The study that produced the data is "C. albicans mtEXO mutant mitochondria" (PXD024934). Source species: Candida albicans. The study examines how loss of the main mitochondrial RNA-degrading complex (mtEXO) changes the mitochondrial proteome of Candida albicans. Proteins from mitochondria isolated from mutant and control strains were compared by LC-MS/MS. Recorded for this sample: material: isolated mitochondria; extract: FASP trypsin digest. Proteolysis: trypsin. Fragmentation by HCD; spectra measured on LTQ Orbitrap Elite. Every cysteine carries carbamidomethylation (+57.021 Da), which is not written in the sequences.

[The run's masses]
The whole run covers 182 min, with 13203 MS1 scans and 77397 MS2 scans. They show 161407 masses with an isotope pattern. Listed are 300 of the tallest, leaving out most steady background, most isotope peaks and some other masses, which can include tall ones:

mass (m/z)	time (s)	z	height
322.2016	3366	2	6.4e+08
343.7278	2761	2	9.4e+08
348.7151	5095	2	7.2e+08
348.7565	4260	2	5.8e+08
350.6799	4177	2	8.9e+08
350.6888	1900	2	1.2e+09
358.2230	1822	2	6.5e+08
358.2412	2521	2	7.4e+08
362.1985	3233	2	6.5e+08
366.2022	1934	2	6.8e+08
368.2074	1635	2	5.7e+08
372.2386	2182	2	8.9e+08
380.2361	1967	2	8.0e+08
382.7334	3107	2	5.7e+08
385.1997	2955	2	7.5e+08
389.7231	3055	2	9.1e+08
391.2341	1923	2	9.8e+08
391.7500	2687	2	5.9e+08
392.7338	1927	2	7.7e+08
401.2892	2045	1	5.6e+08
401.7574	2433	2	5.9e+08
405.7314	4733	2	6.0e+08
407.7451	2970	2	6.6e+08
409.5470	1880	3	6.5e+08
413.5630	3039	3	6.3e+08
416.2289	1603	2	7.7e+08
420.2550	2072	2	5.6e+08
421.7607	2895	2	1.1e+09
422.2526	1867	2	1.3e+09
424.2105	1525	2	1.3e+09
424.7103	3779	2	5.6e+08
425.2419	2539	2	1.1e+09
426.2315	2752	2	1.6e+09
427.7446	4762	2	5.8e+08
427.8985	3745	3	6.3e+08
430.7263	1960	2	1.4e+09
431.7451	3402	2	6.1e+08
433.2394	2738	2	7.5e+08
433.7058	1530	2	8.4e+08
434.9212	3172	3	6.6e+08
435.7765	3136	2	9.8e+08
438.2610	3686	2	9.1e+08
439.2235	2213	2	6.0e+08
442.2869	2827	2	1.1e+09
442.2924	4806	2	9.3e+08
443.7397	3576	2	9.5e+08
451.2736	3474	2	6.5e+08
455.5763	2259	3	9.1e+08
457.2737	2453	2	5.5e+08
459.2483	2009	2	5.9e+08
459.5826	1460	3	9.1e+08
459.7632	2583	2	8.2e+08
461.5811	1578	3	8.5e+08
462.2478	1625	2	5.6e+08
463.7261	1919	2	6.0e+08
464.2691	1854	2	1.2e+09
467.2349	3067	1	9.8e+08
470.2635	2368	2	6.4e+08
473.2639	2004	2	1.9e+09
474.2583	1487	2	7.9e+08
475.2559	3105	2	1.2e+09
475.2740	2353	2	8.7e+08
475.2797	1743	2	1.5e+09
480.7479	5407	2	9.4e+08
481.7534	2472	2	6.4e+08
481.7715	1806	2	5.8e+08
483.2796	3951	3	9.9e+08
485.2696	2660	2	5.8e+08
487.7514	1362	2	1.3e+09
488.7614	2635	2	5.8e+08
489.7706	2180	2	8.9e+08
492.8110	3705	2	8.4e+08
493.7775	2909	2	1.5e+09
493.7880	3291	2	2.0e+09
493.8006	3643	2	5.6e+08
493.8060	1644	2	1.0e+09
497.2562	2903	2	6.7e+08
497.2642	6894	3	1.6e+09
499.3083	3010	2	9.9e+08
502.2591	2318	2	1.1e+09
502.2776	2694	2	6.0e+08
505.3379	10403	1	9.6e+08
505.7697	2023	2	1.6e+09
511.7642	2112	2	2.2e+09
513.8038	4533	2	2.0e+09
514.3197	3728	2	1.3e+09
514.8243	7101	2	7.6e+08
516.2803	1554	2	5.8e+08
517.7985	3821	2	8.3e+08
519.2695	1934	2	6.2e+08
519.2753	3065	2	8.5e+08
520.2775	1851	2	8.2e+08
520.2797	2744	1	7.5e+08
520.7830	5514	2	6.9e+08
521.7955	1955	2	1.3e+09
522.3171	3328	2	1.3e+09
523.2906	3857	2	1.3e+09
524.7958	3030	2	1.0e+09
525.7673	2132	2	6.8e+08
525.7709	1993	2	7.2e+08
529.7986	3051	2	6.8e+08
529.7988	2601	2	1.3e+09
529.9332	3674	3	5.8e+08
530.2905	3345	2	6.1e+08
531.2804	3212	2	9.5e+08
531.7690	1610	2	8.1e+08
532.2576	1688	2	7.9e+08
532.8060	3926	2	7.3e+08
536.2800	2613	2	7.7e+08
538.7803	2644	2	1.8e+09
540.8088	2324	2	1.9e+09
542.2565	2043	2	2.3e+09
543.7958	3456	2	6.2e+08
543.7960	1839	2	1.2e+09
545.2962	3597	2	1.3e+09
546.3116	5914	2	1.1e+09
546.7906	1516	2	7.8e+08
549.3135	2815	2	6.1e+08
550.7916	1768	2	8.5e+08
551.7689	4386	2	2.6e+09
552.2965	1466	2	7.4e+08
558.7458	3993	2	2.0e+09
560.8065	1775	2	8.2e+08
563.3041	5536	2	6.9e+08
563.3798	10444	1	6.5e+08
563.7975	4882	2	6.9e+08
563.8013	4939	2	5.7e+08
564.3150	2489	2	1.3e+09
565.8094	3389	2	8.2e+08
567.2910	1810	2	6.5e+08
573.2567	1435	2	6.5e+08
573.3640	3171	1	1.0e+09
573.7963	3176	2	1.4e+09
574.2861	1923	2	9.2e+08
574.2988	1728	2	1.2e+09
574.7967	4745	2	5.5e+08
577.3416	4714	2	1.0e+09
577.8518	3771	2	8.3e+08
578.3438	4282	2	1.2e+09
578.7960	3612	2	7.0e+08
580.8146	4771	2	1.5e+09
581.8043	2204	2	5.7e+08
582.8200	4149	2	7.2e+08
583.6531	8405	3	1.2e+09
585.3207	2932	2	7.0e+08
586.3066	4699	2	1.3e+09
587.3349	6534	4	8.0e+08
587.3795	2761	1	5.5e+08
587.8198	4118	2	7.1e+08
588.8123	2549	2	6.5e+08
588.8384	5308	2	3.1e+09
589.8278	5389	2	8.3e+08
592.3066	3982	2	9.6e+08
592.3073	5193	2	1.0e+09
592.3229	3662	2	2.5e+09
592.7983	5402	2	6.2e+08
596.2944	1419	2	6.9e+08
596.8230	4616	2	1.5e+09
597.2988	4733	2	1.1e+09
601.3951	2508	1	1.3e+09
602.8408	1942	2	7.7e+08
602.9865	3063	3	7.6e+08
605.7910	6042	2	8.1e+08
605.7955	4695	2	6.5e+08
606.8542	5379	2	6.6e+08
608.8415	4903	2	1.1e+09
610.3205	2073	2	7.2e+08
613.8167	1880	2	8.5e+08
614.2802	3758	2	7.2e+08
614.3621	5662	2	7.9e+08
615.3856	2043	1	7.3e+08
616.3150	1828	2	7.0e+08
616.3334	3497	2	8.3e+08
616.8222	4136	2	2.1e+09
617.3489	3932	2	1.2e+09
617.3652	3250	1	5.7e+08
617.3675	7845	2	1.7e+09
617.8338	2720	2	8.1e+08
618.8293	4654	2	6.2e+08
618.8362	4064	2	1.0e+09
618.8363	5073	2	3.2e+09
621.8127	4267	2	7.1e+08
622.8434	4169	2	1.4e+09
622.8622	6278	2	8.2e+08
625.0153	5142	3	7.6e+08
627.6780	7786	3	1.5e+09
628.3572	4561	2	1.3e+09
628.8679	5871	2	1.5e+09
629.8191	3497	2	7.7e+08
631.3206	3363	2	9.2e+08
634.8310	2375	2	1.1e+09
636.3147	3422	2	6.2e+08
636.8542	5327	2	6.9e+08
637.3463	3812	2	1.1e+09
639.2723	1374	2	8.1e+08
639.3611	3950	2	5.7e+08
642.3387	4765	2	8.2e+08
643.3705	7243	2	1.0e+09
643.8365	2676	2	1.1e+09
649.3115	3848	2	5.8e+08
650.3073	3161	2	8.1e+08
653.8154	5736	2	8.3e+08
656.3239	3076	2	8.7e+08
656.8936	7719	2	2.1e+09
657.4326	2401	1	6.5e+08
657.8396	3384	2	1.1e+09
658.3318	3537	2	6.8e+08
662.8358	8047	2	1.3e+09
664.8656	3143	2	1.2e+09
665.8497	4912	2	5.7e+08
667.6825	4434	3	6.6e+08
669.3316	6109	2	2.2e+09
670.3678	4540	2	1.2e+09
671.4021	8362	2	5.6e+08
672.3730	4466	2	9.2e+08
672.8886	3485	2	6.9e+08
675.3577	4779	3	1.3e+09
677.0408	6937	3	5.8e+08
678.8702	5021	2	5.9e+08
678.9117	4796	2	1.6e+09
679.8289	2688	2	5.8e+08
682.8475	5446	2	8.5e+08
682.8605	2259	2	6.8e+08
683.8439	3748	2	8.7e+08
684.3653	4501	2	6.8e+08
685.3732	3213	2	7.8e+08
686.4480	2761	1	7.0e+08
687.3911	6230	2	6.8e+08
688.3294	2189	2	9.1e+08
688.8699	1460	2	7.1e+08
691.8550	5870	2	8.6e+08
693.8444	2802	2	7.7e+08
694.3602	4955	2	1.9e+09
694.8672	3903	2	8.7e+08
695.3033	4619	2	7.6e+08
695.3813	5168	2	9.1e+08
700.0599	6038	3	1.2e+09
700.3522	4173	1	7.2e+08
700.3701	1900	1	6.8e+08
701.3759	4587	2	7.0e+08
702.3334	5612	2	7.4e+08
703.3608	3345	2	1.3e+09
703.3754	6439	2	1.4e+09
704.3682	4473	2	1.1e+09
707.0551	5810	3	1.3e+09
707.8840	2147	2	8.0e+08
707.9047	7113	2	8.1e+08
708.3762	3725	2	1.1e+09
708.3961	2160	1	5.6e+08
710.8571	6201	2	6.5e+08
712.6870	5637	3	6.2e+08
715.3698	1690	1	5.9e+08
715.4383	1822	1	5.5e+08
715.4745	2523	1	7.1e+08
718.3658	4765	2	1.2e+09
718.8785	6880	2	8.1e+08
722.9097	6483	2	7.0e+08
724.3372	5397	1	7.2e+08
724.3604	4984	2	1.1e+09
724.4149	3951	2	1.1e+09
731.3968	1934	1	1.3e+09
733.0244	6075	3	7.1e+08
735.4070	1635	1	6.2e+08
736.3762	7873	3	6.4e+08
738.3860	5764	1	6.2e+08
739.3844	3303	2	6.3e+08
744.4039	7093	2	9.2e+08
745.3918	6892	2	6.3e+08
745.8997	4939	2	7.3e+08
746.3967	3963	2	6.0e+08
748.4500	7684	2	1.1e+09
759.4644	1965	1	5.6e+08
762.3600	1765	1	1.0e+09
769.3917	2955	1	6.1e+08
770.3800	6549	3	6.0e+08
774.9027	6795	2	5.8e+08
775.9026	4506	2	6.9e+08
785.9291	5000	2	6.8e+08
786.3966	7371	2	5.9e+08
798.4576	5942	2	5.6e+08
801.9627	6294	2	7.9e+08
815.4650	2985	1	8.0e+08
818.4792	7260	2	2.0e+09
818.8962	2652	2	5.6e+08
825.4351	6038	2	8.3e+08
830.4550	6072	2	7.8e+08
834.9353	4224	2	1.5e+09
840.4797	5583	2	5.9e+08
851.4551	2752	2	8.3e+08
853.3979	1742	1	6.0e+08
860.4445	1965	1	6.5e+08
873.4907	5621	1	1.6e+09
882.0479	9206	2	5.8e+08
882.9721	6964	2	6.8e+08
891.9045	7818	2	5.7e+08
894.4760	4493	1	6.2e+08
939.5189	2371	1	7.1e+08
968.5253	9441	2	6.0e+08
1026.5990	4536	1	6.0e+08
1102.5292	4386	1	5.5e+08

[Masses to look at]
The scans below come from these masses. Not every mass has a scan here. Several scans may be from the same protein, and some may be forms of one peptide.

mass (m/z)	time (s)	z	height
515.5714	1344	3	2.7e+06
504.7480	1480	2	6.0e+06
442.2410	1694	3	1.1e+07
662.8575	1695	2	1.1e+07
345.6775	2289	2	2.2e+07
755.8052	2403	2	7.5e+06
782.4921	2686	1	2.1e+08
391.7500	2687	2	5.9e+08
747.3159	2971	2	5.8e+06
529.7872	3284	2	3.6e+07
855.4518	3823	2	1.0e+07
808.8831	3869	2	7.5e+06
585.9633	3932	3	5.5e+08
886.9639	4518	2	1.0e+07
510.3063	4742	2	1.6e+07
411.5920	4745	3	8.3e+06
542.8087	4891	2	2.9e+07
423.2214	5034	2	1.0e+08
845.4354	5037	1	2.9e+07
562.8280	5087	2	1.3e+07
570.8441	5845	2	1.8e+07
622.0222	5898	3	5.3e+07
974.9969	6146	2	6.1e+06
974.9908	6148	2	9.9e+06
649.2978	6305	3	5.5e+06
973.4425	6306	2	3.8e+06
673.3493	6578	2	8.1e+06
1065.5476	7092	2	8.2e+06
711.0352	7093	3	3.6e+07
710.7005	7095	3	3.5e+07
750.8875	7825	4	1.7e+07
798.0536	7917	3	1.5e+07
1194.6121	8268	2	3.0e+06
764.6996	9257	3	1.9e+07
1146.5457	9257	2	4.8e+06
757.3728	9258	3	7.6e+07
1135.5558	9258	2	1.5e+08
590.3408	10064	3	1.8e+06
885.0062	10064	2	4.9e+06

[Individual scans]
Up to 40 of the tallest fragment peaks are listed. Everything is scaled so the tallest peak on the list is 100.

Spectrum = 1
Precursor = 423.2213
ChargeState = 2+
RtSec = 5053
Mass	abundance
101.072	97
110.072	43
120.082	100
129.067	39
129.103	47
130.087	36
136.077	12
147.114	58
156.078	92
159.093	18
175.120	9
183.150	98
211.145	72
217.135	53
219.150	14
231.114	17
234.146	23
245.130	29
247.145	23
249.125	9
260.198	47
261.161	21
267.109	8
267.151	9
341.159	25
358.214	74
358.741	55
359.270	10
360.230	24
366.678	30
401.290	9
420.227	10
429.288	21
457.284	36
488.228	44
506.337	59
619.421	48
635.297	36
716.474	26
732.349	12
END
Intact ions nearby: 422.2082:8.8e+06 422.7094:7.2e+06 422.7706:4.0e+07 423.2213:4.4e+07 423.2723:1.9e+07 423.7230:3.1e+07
Annotated peaks: imm. Q (101.072); imm. H (110.072); imm. F (120.082); y1 (156.078); a2 (183.150); b2 (211.145); internal PF-CO (217.135); internal PF (245.130); y2-NH3 (267.109); y3 (341.159); b3 (358.214); y6 2+ (366.678); y4 (488.228); y5 (635.297); y6 (732.349)
Peptide call: IPFFGQH - confident
From: Cytochrome b-c1 complex subunit 10, mitochondrial (QCR10, A0A1D8PDP8)

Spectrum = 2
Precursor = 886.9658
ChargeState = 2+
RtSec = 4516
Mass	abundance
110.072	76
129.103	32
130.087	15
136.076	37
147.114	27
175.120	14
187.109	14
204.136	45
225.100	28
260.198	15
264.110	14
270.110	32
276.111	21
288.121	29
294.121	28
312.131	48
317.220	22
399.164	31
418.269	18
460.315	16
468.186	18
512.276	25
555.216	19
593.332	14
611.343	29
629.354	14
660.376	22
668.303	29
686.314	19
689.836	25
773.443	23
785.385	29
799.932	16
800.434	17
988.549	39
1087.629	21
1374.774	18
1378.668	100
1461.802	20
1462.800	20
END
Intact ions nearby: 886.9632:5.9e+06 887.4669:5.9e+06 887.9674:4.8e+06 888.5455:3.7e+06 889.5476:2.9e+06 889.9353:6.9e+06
Annotated peaks: imm. H (110.072); y1-H2O (129.103); y1-NH3 (130.087); y1 (147.114); y2-NH3 (187.109); y2 (204.136); internal SH (225.100); b3-H2O (294.121); b3 (312.131); y3 (317.220); b4 (399.164); y4 (418.269); b5-H2O (468.186); b6-H2O (555.216); y6 (660.376); b7-H2O (668.303); b7 (686.314); b8 (785.385); y15 2+ (799.932); y15 2+ isotope (800.434); y9 (988.549); y13 (1374.774); y14 (1461.802); y14 isotope (1462.800)
Peptide call: SSHSSSLVSQLNQTLGK - confident
From: Adenylate kinase isoenzyme 6 homolog HBR1 (HBR1, Q8TG40)

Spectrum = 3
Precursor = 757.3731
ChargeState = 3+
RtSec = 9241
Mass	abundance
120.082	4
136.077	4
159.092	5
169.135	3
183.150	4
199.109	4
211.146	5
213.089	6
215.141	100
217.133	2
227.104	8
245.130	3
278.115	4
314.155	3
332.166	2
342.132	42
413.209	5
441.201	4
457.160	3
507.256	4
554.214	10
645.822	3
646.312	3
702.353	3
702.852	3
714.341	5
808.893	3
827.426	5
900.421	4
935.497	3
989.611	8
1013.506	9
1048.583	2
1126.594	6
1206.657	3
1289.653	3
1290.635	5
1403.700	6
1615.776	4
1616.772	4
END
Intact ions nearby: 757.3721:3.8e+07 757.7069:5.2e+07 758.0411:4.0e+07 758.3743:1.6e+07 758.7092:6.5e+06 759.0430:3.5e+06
Annotated peaks: imm. F (120.082); imm. Y (136.077); imm. W (159.092); a2 (183.150); internal PE-CO (199.109); b2 (211.146); internal PD (213.089); y2 (215.141); internal PF-CO (217.133); internal PE (227.104); internal PF (245.130); internal YN (278.115); internal DPE (342.132); internal PEDV (441.201); internal DPED (457.160); b8 2+ (507.256); internal PDPED (554.214); b11 2+ (702.353); b11 2+ isotope (702.852); internal PFFGQH (714.341); b7 (827.426); b8 (1013.506); b9 (1126.594); b10 (1289.653); b11 (1403.700); b13 (1615.776); b13 isotope (1616.772)
Peptide call: IPFFGQHWIYNPDPEDVPV - fairly confident
From: Cytochrome b-c1 complex subunit 10, mitochondrial (QCR10, A0A1D8PDP8)

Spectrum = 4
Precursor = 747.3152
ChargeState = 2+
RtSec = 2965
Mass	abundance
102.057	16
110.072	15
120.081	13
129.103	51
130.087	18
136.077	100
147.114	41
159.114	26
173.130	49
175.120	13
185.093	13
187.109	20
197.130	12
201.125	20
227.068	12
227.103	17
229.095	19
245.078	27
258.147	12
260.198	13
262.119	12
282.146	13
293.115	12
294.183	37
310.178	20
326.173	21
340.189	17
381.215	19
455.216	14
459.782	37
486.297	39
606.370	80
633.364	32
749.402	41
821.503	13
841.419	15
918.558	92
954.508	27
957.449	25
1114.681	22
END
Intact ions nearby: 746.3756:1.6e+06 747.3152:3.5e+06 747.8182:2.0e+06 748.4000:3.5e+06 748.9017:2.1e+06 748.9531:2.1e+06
Annotated peaks: imm. F (120.081); y1-H2O (129.103); y1-NH3 (130.087); imm. Y (136.077); y1 (147.114); b2-H2O (227.068); b2 (245.078); y2 (310.178); y8 (957.449)
Peptide call: EDYESGNNQFYK - fairly confident
From: Obg-like ATPase homolog (CAALFM_C604450WA, A0A1D8PQE7)

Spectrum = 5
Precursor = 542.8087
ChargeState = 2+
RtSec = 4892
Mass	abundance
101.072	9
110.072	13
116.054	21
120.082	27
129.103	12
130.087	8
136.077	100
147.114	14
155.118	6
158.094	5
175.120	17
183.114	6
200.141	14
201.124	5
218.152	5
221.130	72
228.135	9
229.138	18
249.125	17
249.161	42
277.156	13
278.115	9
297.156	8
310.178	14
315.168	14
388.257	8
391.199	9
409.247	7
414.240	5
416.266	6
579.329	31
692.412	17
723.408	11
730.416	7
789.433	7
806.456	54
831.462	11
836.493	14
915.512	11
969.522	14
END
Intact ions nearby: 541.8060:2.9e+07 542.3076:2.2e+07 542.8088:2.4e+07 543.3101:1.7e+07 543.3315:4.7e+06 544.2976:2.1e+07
Annotated peaks: imm. F (120.082); y1-H2O (129.103); y1-NH3 (130.087); imm. Y (136.077); y1 (147.114); internal SI-H2O (183.114); internal IN-CO (200.141); internal SI (201.124); a2 (221.130); internal IN (228.135); b2 (249.125); internal INS-H2O (297.156); y2 (310.178); internal INS (315.168); y3 (409.247); internal NSIV (414.240); y6 (723.408); y7 (836.493)
Peptide call: TFINSIVYK - confident
From: Obg-like ATPase homolog (CAALFM_C604450WA, A0A1D8PQE7)
Probable second peptide in the scan: LYNIYQLR, 2+, precursor 541.81. Ions: y1 (175.120); b2 (277.156); b3 (391.199); y3 (416.266); y4 (579.329); y5 (692.412); y6 (806.456); y7 (969.522)

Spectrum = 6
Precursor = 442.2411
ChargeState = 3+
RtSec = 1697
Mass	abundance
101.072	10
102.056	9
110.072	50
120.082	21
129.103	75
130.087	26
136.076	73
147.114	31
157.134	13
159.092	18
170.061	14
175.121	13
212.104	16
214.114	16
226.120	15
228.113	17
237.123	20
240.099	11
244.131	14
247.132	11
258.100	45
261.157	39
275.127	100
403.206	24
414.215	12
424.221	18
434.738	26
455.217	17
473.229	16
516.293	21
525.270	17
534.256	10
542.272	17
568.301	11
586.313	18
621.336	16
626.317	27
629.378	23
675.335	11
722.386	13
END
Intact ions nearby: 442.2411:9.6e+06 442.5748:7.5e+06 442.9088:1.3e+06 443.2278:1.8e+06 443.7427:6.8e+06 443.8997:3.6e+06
Annotated peaks: imm. H (110.072); y1-H2O (129.103); y1-NH3 (130.087); imm. Y (136.076); y1 (147.114); b4-H2O 2+ (228.113); y2-NH3 (244.131); a2 (247.132); y2 (261.157); b2 (275.127); y3 (424.221); b4-H2O (455.217); b4 (473.229); y4 (525.270); b5-H2O (568.301); b5 (586.313); y5 (626.317)
Peptide call: HHPTIITTYNK - confident
From: 4a-hydroxytetrahydrobiopterin dehydratase (PHHB, Q5ACY8)

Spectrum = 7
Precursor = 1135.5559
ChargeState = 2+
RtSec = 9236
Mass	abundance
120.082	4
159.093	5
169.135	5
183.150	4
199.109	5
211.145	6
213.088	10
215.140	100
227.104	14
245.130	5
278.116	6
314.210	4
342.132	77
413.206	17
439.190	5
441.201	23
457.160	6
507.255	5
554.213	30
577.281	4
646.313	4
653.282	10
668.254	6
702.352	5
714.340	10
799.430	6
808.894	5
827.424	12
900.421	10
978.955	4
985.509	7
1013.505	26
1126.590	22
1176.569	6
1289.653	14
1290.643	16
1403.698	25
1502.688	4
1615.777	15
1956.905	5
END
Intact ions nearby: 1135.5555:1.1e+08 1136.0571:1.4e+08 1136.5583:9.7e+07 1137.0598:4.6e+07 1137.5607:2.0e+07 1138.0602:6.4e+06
Same neutral mass as scan 3, at another charge and at about the same time. Shared peaks include scan 3's b7, b8, b9, b10, b11, b11 2+, b13 and y2.
Annotated peaks: imm. F (120.082); imm. W (159.093); a2 (183.150); internal PE-CO (199.109); b2 (211.145); internal PD (213.088); y2 (215.140); internal PE (227.104); internal PF (245.130); internal YN (278.116); y3 (314.210); internal DPE (342.132); internal PEDV (441.201); internal DPED (457.160); internal PDPED (554.213); internal WIYN (577.281); internal PDPEDV (653.282); b11 2+ (702.352); internal PFFGQH (714.340); a7 (799.430); b7 (827.424); b16 2+ (978.955); a8 (985.509); b8 (1013.505); b9 (1126.590); b10 (1289.653); b11 (1403.698); b13 (1615.777); b16 (1956.905)
Peptide call: IPFFGQHWIYNPDPEDVPV - confident
From: Cytochrome b-c1 complex subunit 10, mitochondrial (QCR10, A0A1D8PDP8)

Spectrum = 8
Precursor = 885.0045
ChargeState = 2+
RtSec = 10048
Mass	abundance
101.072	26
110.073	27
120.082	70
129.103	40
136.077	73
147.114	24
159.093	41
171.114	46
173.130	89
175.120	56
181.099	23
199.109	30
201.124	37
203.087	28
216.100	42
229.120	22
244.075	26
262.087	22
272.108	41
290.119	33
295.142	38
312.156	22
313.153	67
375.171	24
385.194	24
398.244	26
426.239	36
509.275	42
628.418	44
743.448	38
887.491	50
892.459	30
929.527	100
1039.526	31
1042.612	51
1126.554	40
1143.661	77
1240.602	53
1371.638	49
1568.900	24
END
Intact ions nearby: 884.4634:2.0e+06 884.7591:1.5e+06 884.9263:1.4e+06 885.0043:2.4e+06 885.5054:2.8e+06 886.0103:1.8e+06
Annotated peaks: imm. W (159.093); a2 (173.130); y1 (175.120); b2 (201.124); internal PTN-H2O (295.142); internal PTN (313.153); internal PTNL (426.239); y6 (628.418); y7 (743.448); y8 (929.527); y9 (1042.612); y10 (1143.661); y14 (1568.900)
Peptide call: TVPTNLTIWDIAGLVR - fairly confident
From: Obg-like ATPase homolog (CAALFM_C604450WA, A0A1D8PQE7)

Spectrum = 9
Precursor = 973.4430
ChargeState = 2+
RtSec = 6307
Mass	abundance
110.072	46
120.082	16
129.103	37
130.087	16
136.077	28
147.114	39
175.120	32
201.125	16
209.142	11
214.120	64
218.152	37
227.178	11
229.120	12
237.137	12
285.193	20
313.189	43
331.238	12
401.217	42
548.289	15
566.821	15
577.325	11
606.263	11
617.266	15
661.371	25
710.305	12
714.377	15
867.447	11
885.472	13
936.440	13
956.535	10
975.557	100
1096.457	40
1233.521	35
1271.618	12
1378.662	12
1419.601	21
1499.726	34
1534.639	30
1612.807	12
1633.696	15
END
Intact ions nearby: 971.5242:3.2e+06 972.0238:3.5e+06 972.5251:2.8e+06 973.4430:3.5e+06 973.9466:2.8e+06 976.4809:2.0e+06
Annotated peaks: imm. H (110.072); imm. F (120.082); y1 (175.120); internal DI-CO (201.125); b3 (214.120); internal DI (229.120); a4 (285.193); b4 (313.189); y3 (401.217); y4 (548.289); y9 2+ (617.266); y5 (661.371); y10 2+ (710.305); y7 (936.440); y8 (1096.457); y9 (1233.521); y10 (1419.601); y11 (1534.639); y12 (1633.696)
Peptide call: GGVVVDWHCCDIFPER - confident
From: Adenylate kinase isoenzyme 6 homolog HBR1 (HBR1, Q8TG40)

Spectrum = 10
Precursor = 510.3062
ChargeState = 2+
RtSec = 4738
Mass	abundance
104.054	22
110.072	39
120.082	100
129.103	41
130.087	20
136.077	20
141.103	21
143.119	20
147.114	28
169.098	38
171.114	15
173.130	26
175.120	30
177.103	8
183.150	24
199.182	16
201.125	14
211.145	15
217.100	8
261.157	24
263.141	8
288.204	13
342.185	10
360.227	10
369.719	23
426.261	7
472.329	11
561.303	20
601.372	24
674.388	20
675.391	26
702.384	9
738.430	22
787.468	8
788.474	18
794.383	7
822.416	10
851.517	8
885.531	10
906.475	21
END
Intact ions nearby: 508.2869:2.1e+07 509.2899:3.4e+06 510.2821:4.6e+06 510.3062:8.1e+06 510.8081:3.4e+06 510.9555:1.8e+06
Annotated peaks: imm. H (110.072); a2 (141.103); b2 (169.098); y1 (175.120); y2 (288.204); y6 2+ (369.719); y7 2+ (426.261); y4 (472.329); y5 (601.372); y6 (738.430); y7 (851.517)
Peptide call: PALHEIAIR - confident
From: 4a-hydroxytetrahydrobiopterin dehydratase (PHHB, Q5ACY8)

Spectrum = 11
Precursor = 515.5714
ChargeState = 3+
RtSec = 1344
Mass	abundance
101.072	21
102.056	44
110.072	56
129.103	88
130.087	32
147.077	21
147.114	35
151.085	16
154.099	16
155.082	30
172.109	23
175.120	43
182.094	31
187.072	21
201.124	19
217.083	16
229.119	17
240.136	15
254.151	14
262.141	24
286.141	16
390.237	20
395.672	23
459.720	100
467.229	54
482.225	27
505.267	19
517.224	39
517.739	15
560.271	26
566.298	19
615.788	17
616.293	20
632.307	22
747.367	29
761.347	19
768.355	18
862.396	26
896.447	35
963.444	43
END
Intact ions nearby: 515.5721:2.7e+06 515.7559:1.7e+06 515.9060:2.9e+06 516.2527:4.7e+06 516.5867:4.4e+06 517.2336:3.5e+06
Annotated peaks: imm. Q (101.072); imm. E (102.056); imm. H (110.072); a2 (147.077); y1 (175.120); y5 (632.307); y6 (761.347)
Peptide call: SSGQHTSVEDENVR - tentative
From: Coatomer subunit delta (RET2, A0A1D8PND9), if the peptide is right

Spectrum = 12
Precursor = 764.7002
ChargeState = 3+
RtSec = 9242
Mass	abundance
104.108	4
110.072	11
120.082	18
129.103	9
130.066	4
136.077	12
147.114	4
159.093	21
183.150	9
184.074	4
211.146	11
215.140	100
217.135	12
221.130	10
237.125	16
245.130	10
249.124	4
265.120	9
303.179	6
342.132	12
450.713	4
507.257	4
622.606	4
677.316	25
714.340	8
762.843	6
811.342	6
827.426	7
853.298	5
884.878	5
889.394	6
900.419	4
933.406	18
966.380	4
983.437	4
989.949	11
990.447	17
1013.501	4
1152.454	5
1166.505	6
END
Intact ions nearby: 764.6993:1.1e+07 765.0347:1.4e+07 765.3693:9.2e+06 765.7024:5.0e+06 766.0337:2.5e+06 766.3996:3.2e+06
Annotated peaks: imm. H (110.072); imm. F (120.082); imm. Y (136.077); imm. W (159.093); a2 (183.150); b2 (211.146); y2 (215.140); internal PF-CO (217.135); internal PF (245.130); internal PED (342.132); b8 2+ (507.257); internal PFFGQH (714.340); b7 (827.426); y8 (889.394); b16 2+ (989.949); b16 2+ isotope (990.447); b8 (1013.501); y10 (1166.505)
Peptide call: IPFFGQHWIYNPDPEDVPV with a sodium ion in place of a proton (+21.982 Da); the site is not settled - tentative
From: Cytochrome b-c1 complex subunit 10, mitochondrial (QCR10, A0A1D8PDP8), if the peptide is right

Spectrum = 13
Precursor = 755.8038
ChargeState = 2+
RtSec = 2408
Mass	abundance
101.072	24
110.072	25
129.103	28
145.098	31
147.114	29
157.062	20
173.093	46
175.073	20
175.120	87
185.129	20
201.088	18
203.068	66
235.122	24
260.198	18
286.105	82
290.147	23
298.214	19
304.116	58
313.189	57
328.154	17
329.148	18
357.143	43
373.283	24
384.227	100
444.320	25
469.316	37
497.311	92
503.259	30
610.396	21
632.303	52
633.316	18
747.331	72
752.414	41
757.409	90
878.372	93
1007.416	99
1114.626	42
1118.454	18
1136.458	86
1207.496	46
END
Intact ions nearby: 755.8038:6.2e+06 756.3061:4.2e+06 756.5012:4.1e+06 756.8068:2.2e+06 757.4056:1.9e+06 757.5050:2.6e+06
Annotated peaks: internal TA-CO (145.098); internal TA (173.093); a2 (175.073); y1 (175.120); internal AE (201.088); b2 (203.068); b3-H2O (286.105); y2 (290.147); b3 (304.116); internal NVD (329.148); b4-H2O (357.143); y4 (503.259); y5 (632.303); y6 (747.331); y7 (878.372); y8 (1007.416); y9-H2O (1118.454); y9 (1136.458); y10 (1207.496)
Peptide call: SDTAEEMDENVDR - confident
From: Adenylate kinase isoenzyme 6 homolog HBR1 (HBR1, Q8TG40)

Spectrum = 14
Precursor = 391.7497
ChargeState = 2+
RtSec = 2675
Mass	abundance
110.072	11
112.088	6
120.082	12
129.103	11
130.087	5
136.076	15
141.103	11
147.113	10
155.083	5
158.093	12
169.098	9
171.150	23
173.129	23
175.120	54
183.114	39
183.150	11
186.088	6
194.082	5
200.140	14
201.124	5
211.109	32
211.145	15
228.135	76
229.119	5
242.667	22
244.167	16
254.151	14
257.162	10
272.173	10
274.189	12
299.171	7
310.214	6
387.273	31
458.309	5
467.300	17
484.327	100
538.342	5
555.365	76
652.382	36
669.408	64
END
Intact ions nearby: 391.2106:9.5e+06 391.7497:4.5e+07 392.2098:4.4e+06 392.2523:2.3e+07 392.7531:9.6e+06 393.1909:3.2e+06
Annotated peaks: imm. R-NH3 (112.088); internal AP-CO (141.103); y1-NH3 (158.093); internal AP (169.098); y1 (175.120); internal PL-CO (183.150); internal NA (186.088); a2 (200.140); b2-NH3 (211.109); internal PL (211.145); b2 (228.135); y4 2+ (242.667); y2-NH3 (257.162); y2 (274.189); b3 (299.171); internal PLV (310.214); y3 (387.273); y4-NH3 (467.300); y4 (484.327); y5-NH3 (538.342); y5 (555.365); y6-NH3 (652.382); y6 (669.408)
Peptide call: LNAPLVR - confident
From: Cytochrome b-c1 complex subunit 10, mitochondrial (QCR10, A0A1D8PDP8)

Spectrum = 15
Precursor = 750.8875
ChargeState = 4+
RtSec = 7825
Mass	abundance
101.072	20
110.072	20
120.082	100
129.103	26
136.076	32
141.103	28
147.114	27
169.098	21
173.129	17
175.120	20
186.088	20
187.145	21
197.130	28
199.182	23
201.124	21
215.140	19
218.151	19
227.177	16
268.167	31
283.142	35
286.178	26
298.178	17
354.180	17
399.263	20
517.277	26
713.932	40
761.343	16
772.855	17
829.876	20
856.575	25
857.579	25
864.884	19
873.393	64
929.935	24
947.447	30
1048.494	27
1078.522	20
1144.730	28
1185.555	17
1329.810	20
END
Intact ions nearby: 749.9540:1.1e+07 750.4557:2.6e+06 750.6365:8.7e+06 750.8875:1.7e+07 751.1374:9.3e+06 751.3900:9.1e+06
Annotated peaks: imm. Q (101.072); imm. H (110.072); imm. F (120.082); internal SL-CO (173.129); y1 (175.120); internal AN (186.088); a2 (187.145); b2-H2O (197.130); internal LL-CO (199.182); internal SL (201.124); b2 (215.140); internal LL (227.177); b3-H2O (268.167); b3 (286.178); internal PSL (298.178); b4 (399.263); y4 (517.277); y6 (761.343); y14 2+ (772.855); y15 2+ (829.876); y16-NH3 2+ (864.884); y16 2+ (873.393); y17 2+ (929.935); y8 (947.447); y9 (1048.494); y20 2+ (1078.522); y10 (1185.555)
Peptide call: ITALLANFPSLISNSSGQHTSVEDENVR selected as M+1 - confident
From: Coatomer subunit delta (RET2, A0A1D8PND9)

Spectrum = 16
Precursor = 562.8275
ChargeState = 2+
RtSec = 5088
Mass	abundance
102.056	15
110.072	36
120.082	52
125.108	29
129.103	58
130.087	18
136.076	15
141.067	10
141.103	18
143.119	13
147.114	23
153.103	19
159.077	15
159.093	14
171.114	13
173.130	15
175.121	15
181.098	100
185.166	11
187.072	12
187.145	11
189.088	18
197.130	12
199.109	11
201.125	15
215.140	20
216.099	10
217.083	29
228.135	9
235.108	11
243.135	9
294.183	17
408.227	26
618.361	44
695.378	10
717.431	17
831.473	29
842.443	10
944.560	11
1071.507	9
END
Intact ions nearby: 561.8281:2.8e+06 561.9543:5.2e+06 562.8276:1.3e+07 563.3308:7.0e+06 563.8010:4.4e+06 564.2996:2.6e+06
Annotated peaks: y1-H2O (129.103); y1-NH3 (130.087); imm. Y (136.076); y1 (147.114); a2 (173.130); b2 (201.125)
Peptide call: LSTLLYDGIK selected as M+2 - doubtful
From: Obg-like ATPase homolog (CAALFM_C604450WA, A0A1D8PQE7), if the peptide is right

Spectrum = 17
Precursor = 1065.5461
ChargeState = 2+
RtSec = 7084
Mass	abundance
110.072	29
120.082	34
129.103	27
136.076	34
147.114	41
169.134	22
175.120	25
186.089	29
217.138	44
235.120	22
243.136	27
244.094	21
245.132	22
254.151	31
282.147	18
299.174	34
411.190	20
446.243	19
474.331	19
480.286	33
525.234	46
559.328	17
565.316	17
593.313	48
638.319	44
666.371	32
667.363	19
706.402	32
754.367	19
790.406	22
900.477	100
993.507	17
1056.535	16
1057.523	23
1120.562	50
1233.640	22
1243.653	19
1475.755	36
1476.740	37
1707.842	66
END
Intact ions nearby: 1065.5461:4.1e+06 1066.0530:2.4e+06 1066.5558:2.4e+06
Annotated peaks: imm. H (110.072); imm. F (120.082); y1-H2O (129.103); imm. Y (136.076); y1 (147.114); b2 (186.089); internal PH (235.120); internal LE (243.136); internal EN (244.094); b3-NH3 (282.147); b3 (299.174); b4-NH3 (411.190); y4 (480.286); b5-NH3 (525.234); b6-NH3 (638.319); y5 (666.371); y7 (900.477); b9-NH3 (993.507); precursor-H2O 2+ (1056.535); y9 (1120.562); y10 (1233.640); y12 (1475.755)
Peptide call: QGLENINQLGYPHWSFVK - confident
From: 4a-hydroxytetrahydrobiopterin dehydratase (PHHB, Q5ACY8)

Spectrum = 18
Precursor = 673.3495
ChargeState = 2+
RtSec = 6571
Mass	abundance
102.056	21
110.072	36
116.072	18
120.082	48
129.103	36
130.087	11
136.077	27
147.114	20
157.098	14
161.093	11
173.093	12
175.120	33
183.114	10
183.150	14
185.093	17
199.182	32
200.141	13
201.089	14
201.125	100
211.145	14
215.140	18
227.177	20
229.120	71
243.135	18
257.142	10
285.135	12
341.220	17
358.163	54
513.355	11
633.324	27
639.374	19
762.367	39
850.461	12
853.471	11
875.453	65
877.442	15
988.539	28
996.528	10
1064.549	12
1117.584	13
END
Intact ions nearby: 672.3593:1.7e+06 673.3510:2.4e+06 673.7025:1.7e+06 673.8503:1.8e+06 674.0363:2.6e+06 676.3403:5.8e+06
Annotated peaks: imm. E (102.056); y1 (175.120); internal II-CO (199.182); a2 (201.125); internal LE-CO (215.140); internal II (227.177); b2 (229.120); internal LE (243.135); b3 (358.163); y5 (633.324); y6 (762.367); y7 (875.453); y8 (988.539); y9 (1117.584)
Peptide call: DLEIIESEIER - confident
From: Obg-like ATPase homolog (CAALFM_C604450WA, A0A1D8PQE7)

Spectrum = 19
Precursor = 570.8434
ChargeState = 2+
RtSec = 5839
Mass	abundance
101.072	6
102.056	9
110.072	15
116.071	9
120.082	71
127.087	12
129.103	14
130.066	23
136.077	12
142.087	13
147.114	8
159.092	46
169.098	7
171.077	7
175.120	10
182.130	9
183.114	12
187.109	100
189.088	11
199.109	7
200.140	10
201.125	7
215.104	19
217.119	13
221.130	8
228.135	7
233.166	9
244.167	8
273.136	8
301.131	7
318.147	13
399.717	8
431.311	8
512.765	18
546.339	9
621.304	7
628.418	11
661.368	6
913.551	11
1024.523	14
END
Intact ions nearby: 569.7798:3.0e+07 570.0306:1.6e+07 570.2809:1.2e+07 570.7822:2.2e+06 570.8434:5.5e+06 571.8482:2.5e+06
Annotated peaks: a1 (101.072); y1 (175.120); a2 (200.140); b2 (228.135); y5 (628.418); y8 (913.551)
Peptide call: QVDGILQIVR - fairly confident
From: Obg-like ATPase homolog (CAALFM_C604450WA, A0A1D8PQE7)

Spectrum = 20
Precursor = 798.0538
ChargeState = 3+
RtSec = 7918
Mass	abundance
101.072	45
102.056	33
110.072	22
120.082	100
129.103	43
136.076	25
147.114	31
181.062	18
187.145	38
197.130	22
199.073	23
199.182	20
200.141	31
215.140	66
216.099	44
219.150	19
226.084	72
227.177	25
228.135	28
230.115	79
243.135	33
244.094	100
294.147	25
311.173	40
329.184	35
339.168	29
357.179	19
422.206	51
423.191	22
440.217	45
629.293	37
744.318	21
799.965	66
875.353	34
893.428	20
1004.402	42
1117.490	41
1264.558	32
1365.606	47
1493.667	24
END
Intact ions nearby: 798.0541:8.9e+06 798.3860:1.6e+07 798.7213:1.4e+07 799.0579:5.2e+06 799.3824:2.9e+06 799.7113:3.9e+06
Annotated peaks: imm. Q (101.072); a1 (102.056); imm. H (110.072); imm. F (120.082); y1-H2O (129.103); y1 (147.114); internal LT-CO (187.145); internal LT-H2O (197.130); internal NL-CO (200.141); internal LT (215.140); a2 (216.099); b2-H2O (226.084); internal NL (228.135); internal TQ (230.115); internal LE (243.135); b2 (244.094); a3 (329.184); b3-H2O (339.168); b3 (357.179); b4-H2O (440.217); y5 (629.293); y6 (744.318); y7 (875.353); y8 (1004.402); y9 (1117.490); y10 (1264.558); y11 (1365.606); y12 (1493.667)
Peptide call: ENLTLTQVQTFLEMDSHEEK - confident
From: Coatomer subunit delta (RET2, A0A1D8PND9)

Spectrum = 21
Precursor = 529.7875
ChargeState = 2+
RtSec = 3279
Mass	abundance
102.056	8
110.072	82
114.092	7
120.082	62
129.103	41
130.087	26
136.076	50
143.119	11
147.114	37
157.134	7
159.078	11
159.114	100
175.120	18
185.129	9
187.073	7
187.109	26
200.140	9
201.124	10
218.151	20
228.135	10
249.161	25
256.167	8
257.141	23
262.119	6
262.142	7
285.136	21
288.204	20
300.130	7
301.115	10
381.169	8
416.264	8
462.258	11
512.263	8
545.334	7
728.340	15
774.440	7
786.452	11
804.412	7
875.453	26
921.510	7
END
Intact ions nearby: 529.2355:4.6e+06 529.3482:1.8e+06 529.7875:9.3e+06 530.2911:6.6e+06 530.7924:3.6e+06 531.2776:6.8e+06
Annotated peaks: imm. E (102.056); imm. H (110.072); imm. F (120.082); y1-H2O (129.103); y1-NH3 (130.087); y1 (147.114); internal IA-CO (157.134); internal IA (185.129); y2-H2O (200.140); y2-NH3 (201.124); y2 (218.151); internal NI (228.135); a2 (257.141); internal FN (262.119); b2 (285.136); b3-H2O (381.169); b4 (512.263); b6 (728.340); y7 (774.440); y8 (921.510)
Peptide call: HFNISEIAK - confident
From: Adenylate kinase isoenzyme 6 homolog HBR1 (HBR1, Q8TG40)

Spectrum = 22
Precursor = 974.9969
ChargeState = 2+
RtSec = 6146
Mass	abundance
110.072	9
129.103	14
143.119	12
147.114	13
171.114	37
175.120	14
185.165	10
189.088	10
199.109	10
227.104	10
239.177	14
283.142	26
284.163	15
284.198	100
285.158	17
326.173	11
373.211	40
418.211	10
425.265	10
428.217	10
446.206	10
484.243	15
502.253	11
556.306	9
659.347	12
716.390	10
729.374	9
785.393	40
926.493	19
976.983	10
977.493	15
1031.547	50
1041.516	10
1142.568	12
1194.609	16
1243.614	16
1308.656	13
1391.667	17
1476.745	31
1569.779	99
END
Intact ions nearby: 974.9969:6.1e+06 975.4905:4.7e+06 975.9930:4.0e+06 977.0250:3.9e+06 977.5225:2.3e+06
Annotated peaks: y1-H2O (129.103); y1 (147.114); b2 (189.088); internal NPA (283.142); b3-H2O (284.163); internal LGN (285.158); y3 (373.211); internal PANY (446.206); y4-H2O (484.243); y4 (502.253); internal PFATIE (659.347); y6 (716.390); y9 (1031.547); y10 (1194.609); y11 (1308.656); y13 (1476.745)
Peptide call: STLGNPANYPFATIEPEK - fairly confident
From: Obg-like ATPase homolog (CAALFM_C604450WA, A0A1D8PQE7)

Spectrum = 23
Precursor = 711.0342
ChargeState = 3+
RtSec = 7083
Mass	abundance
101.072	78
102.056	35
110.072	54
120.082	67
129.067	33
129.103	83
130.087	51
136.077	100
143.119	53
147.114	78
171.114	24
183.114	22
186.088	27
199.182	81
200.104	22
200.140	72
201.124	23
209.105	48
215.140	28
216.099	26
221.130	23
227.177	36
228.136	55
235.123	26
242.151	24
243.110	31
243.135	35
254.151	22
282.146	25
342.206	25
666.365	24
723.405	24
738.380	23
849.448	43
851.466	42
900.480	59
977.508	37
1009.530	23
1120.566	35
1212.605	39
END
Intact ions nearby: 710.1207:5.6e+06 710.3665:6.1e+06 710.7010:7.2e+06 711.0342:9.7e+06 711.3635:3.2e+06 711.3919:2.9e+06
Annotated peaks: a1 (101.072); imm. E (102.056); imm. H (110.072); imm. F (120.082); y1-H2O (129.103); y1-NH3 (130.087); imm. Y (136.077); y1 (147.114); b2 (186.088); b3-NH3 (282.146); y5 (666.365); y12 2+ (738.380); y7 (900.480); y9 (1120.566); b11-H2O (1212.605)
Peptide call: QGLENINQLGYPHWSFVK selected as M+1 - fairly confident
From: 4a-hydroxytetrahydrobiopterin dehydratase (PHHB, Q5ACY8)

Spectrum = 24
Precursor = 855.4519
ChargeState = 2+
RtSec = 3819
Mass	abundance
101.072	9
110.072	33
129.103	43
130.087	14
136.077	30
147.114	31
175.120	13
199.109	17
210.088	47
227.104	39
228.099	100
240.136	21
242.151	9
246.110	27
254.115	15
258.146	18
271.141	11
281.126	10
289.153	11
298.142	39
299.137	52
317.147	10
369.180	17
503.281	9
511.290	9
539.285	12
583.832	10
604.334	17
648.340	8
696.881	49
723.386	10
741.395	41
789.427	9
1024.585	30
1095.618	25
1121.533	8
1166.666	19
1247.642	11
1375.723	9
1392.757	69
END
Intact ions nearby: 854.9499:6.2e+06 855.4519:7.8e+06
Annotated peaks: imm. Q (101.072); imm. H (110.072); y1-H2O (129.103); y1-NH3 (130.087); y1 (147.114); internal PE-CO (199.109); internal PE (227.104); b3-H2O (228.099); internal LQ (242.151); b3 (246.110); y2-NH3 (258.146); a4 (289.153); internal APE (298.142); b4-H2O (299.137); b4 (317.147); internal APEA (369.180); y4 (503.281); internal PEAAGL (539.285); y11 2+ (583.832); y5 (604.334); y13 2+ (696.881); y6-H2O (723.386); y6 (741.395); y9 (1024.585); y10 (1095.618); y11 (1166.666); y13-NH3 (1375.723); y13 (1392.757)
Peptide call: GSTAPEAAGLIHTDLQK selected as M+1 - confident
From: Obg-like ATPase homolog (CAALFM_C604450WA, A0A1D8PQE7)

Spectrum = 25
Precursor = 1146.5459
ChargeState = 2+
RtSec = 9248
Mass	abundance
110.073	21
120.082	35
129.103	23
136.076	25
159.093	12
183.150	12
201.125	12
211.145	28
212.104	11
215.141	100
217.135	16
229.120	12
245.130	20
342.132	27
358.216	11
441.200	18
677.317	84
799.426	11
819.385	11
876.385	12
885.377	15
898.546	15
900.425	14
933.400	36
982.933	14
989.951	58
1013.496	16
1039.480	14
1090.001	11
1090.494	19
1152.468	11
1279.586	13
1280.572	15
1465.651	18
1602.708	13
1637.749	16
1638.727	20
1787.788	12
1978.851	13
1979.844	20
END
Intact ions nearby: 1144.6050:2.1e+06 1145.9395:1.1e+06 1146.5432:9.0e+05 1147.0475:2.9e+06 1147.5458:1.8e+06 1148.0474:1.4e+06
Relative to scan 3, the neutral mass is about 21.98 Da heavier. The peaks in common include that scan's b2, b8 and y2.
Annotated peaks: imm. H (110.073); imm. F (120.082); imm. Y (136.076); imm. W (159.093); a2 (183.150); b2 (211.145); internal NP (212.104); y2 (215.141); internal PF-CO (217.135); internal PF (245.130); b3 (358.216); y6 (677.317); b16 2+ (989.951); b8 (1013.496); b17 2+ (1039.480); y18 2+ (1090.001); y18 2+ isotope (1090.494); y11 (1279.586); y12 (1465.651); y13 (1602.708); y15 (1787.788); b16 (1978.851); b16 isotope (1979.844)
Peptide call: IPFFGQHWIYNPDPEDVPV and a sodium ion in place of a proton (+21.982 Da), position not fixed by the fragments - fairly confident
From: Cytochrome b-c1 complex subunit 10, mitochondrial (QCR10, A0A1D8PDP8)

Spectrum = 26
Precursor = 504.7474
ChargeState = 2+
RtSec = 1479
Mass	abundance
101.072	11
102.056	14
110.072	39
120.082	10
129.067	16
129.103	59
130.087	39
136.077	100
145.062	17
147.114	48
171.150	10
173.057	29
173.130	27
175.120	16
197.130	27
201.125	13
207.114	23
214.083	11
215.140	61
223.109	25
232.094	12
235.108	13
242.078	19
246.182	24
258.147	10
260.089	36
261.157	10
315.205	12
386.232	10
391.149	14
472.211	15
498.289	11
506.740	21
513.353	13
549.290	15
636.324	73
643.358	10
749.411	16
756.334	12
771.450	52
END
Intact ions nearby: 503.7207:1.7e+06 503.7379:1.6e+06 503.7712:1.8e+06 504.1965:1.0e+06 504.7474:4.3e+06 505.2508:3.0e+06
Annotated peaks: imm. E (102.056); y1-H2O (129.103); y1-NH3 (130.087); a2 (145.062); y1 (147.114); b2 (173.057); a3 (232.094); b3-H2O (242.078); y2 (246.182); internal GSI (258.147); b3 (260.089); internal SSSE (391.149); y5 (549.290); y6 (636.324); y7 (749.411)
Peptide call: DGSISSSEVK - confident
From: Coatomer subunit delta (RET2, A0A1D8PND9)

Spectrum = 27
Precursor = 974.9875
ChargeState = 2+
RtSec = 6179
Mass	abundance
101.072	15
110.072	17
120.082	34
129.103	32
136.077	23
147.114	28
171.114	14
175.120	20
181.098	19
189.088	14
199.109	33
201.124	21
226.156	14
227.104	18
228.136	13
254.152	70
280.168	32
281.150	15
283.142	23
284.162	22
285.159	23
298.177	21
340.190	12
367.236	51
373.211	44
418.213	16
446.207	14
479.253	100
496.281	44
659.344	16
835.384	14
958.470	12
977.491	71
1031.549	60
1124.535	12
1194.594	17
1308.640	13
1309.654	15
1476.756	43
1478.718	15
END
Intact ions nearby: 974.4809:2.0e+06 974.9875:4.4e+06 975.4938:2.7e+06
Same precursor as scan 22. Shared peaks include that scan's b2, y1, y3, y9, y10, y11 and y13.
Annotated peaks: imm. F (120.082); y1-H2O (129.103); imm. Y (136.077); y1 (147.114); b2 (189.088); internal NPA (283.142); b3-H2O (284.162); internal LGN (285.159); internal IEP (340.190); y3 (373.211); internal PANY (446.207); internal PFATIE (659.344); y9 (1031.549); y10 (1194.594); y11 (1308.640); y11 isotope (1309.654); y13 (1476.756)
Peptide call: STLGNPANYPFATIEPEK - fairly confident
From: Obg-like ATPase homolog (CAALFM_C604450WA, A0A1D8PQE7)

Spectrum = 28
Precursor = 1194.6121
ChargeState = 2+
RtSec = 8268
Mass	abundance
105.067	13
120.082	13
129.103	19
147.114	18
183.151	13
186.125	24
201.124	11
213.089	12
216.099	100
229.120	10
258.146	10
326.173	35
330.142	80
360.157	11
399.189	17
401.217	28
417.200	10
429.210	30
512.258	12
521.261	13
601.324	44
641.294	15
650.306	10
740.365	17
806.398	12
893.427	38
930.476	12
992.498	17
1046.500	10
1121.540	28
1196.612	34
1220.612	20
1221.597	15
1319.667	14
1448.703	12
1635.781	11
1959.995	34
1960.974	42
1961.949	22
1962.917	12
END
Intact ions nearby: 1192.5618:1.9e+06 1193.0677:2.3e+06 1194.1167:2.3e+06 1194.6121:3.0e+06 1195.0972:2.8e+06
Annotated peaks: y1-H2O (129.103); y1 (147.114); a2 (201.124); b2 (229.120); y2-H2O (258.146); b4-H2O (399.189); b4 (417.200); y5 (601.324); y8 (930.476)
Peptide call: LDTSIVDEDKLLDSLEPDLEK selected as M+1 - fairly confident
From: Adenylate kinase isoenzyme 6 homolog HBR1 (HBR1, Q8TG40)

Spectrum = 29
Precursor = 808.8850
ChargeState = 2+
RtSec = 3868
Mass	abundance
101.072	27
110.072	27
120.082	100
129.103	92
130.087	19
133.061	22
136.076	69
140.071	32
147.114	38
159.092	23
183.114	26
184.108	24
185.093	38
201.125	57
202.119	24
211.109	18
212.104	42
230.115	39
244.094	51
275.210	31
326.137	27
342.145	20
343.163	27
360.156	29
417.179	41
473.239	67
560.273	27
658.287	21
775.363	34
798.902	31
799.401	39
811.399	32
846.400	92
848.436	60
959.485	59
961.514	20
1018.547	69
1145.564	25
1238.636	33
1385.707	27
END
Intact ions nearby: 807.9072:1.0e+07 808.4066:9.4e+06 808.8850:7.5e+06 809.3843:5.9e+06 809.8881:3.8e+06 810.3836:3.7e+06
Annotated peaks: imm. Q (101.072); y1-H2O (129.103); y1-NH3 (130.087); y1 (147.114); imm. W (159.092); a2 (201.125); b2-H2O (211.109); b3-H2O (326.137); internal VDQ (343.163); y4 (473.239); y5 (560.273); b5 (658.287); y7 (775.363); y8 (846.400); y9 (959.485); y10 (1145.564)
Peptide call: EVDQWIATNSPNDK - confident
From: Obg-like ATPase homolog (CAALFM_C604450WA, A0A1D8PQE7)
Probable second peptide in the scan: QTFGYGISDEELKK, 2+, precursor 807.91. Ions: b2 (230.115); y2 (275.210); y7 (848.436); y9 (1018.547); y11 (1238.636); y12 (1385.707)

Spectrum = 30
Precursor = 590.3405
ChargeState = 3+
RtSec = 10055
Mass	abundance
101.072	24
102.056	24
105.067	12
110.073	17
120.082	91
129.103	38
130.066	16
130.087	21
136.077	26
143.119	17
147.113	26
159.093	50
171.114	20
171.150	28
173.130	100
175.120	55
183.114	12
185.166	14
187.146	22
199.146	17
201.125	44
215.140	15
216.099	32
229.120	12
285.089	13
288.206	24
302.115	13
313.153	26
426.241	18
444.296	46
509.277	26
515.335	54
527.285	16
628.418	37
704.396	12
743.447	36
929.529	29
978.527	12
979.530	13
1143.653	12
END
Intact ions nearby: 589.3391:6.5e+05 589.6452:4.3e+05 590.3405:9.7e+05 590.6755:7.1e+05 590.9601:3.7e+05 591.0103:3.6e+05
The same neutral mass as scan 8, in a different charge state and at about the same time. Recurring here: scan 8's b2, y1, y6, y7, y8 and y10.
Annotated peaks: internal GL-CO (143.119); imm. W (159.093); internal GL (171.114); a2 (173.130); y1 (175.120); b2-H2O (183.114); internal LT-CO (187.146); b2 (201.125); internal LT (215.140); internal TN (216.099); internal DI (229.120); internal WD (302.115); internal PTN (313.153); internal PTNL (426.241); y4 (444.296); y5 (515.335); internal PTNLT (527.285); y6 (628.418); y7 (743.447); y8 (929.529); y10 (1143.653)
Peptide call: TVPTNLTIWDIAGLVR - confident
From: Obg-like ATPase homolog (CAALFM_C604450WA, A0A1D8PQE7)

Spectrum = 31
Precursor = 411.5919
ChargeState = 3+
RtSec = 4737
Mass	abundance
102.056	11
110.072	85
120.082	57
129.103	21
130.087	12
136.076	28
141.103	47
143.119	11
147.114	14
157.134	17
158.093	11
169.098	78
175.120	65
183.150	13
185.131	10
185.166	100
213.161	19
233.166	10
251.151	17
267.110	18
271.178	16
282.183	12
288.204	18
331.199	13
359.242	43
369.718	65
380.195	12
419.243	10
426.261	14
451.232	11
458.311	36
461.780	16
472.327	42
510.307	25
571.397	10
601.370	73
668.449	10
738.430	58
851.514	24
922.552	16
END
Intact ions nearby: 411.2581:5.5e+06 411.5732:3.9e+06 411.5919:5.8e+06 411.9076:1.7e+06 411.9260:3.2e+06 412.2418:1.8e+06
Annotated peaks: imm. E (102.056); imm. H (110.072); internal PA-CO (141.103); internal AL-CO (157.134); y1-NH3 (158.093); internal PA (169.098); y1 (175.120); internal AL (185.131); a2 (185.166); b2 (213.161); internal LH (251.151); internal HE (267.110); y2-NH3 (271.178); internal LPA (282.183); y2 (288.204); y3 (359.242); y6 2+ (369.718); internal LHE (380.195); internal PALH (419.243); y7 2+ (426.261); internal ALHE (451.232); y8 2+ (461.780); y4 (472.327); y9 2+ (510.307); y5 (601.370); y6 (738.430); y7 (851.514); y8 (922.552)
Peptide call: VLPALHEIAIR selected as M+1 - confident
From: 4a-hydroxytetrahydrobiopterin dehydratase (PHHB, Q5ACY8)

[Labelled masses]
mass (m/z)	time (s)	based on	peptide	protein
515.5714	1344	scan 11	SSGQHTSVEDENVR (uncertain)	RET2, if the peptide is right
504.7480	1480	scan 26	DGSISSSEVK	RET2
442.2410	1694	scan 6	HHPTIITTYNK	PHHB
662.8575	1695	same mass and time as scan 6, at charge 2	HHPTIITTYNK	PHHB
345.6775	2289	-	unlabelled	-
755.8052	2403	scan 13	SDTAEEMDENVDR	HBR1
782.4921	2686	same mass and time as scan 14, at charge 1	LNAPLVR	QCR10
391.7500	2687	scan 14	LNAPLVR	QCR10
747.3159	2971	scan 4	EDYESGNNQFYK	Obg-like ATPase homolog (A0A1D8PQE7)
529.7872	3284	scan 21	HFNISEIAK	HBR1
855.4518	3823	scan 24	GSTAPEAAGLIHTDLQK selected as M+1	Obg-like ATPase homolog (A0A1D8PQE7)
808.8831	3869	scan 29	EVDQWIATNSPNDK	Obg-like ATPase homolog (A0A1D8PQE7)
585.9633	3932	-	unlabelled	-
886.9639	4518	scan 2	SSHSSSLVSQLNQTLGK	HBR1
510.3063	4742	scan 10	PALHEIAIR	PHHB
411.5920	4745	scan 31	VLPALHEIAIR selected as M+1	PHHB
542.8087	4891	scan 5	TFINSIVYK	Obg-like ATPase homolog (A0A1D8PQE7)
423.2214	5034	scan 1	IPFFGQH	QCR10
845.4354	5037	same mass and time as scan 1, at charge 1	IPFFGQH	QCR10
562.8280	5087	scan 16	LSTLLYDGIK selected as M+2 (only a guess)	Obg-like ATPase homolog (A0A1D8PQE7), if the peptide is right
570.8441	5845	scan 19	QVDGILQIVR	Obg-like ATPase homolog (A0A1D8PQE7)
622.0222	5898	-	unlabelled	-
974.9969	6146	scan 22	STLGNPANYPFATIEPEK	Obg-like ATPase homolog (A0A1D8PQE7)
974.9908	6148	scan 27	STLGNPANYPFATIEPEK	Obg-like ATPase homolog (A0A1D8PQE7)
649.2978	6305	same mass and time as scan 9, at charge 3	GGVVVDWHCCDIFPER	HBR1
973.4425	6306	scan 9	GGVVVDWHCCDIFPER	HBR1
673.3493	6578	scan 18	DLEIIESEIER	Obg-like ATPase homolog (A0A1D8PQE7)
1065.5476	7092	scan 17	QGLENINQLGYPHWSFVK	PHHB
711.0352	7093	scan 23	QGLENINQLGYPHWSFVK selected as M+1	PHHB
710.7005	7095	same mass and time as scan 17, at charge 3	QGLENINQLGYPHWSFVK	PHHB
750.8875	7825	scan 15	ITALLANFPSLISNSSGQHTSVEDENVR selected as M+1	RET2
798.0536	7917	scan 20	ENLTLTQVQTFLEMDSHEEK	RET2
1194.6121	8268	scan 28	LDTSIVDEDKLLDSLEPDLEK selected as M+1	HBR1
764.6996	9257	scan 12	IPFFGQHWIYNPDPEDVPV with a sodium ion in place of a proton (+21.982 Da); the site is not settled (only a guess)	QCR10, if the peptide is right
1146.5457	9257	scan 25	IPFFGQHWIYNPDPEDVPV and a sodium ion in place of a proton (+21.982 Da), position not fixed by the fragments	QCR10
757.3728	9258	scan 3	IPFFGQHWIYNPDPEDVPV	QCR10
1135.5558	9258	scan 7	IPFFGQHWIYNPDPEDVPV	QCR10
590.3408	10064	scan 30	TVPTNLTIWDIAGLVR	Obg-like ATPase homolog (A0A1D8PQE7)
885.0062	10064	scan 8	TVPTNLTIWDIAGLVR	Obg-like ATPase homolog (A0A1D8PQE7)

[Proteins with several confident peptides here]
- Scans 1, 3, 7, 14 and 25: 3 peptides of Cytochrome b-c1 complex subunit 10, mitochondrial (QCR10, A0A1D8PDP8). These scans cover residues 19-25 and 60-78 of its 78 residues. Scan 12 may belong here too.
- Scans 2, 9, 13, 21 and 28: 5 peptides of Adenylate kinase isoenzyme 6 homolog HBR1 (HBR1, Q8TG40). These scans cover residues 23-39, 47-55, 67-103 and 162-174 of its 248 residues.
- Scans 4, 5, 8, 18, 19, 22, 24, 27, 29 and 30: 8 peptides of Obg-like ATPase homolog (CAALFM_C604450WA, A0A1D8PQE7). These scans cover residues 53-70, 92-107, 125-134, 166-176, 243-268 and 325-350 of its 396 residues. Scan 16 may belong here too.
- Scans 6, 10, 17, 23 and 31: 4 peptides of 4a-hydroxytetrahydrobiopterin dehydratase (PHHB, Q5ACY8). These scans cover residues 5-33 and 70-80 of its 114 residues.
- Scans 15, 20 and 26: 3 peptides of Coatomer subunit delta (RET2, A0A1D8PND9). These scans cover residues 29-56, 124-143 and 331-340 of its 573 residues. Scan 11 may belong here too.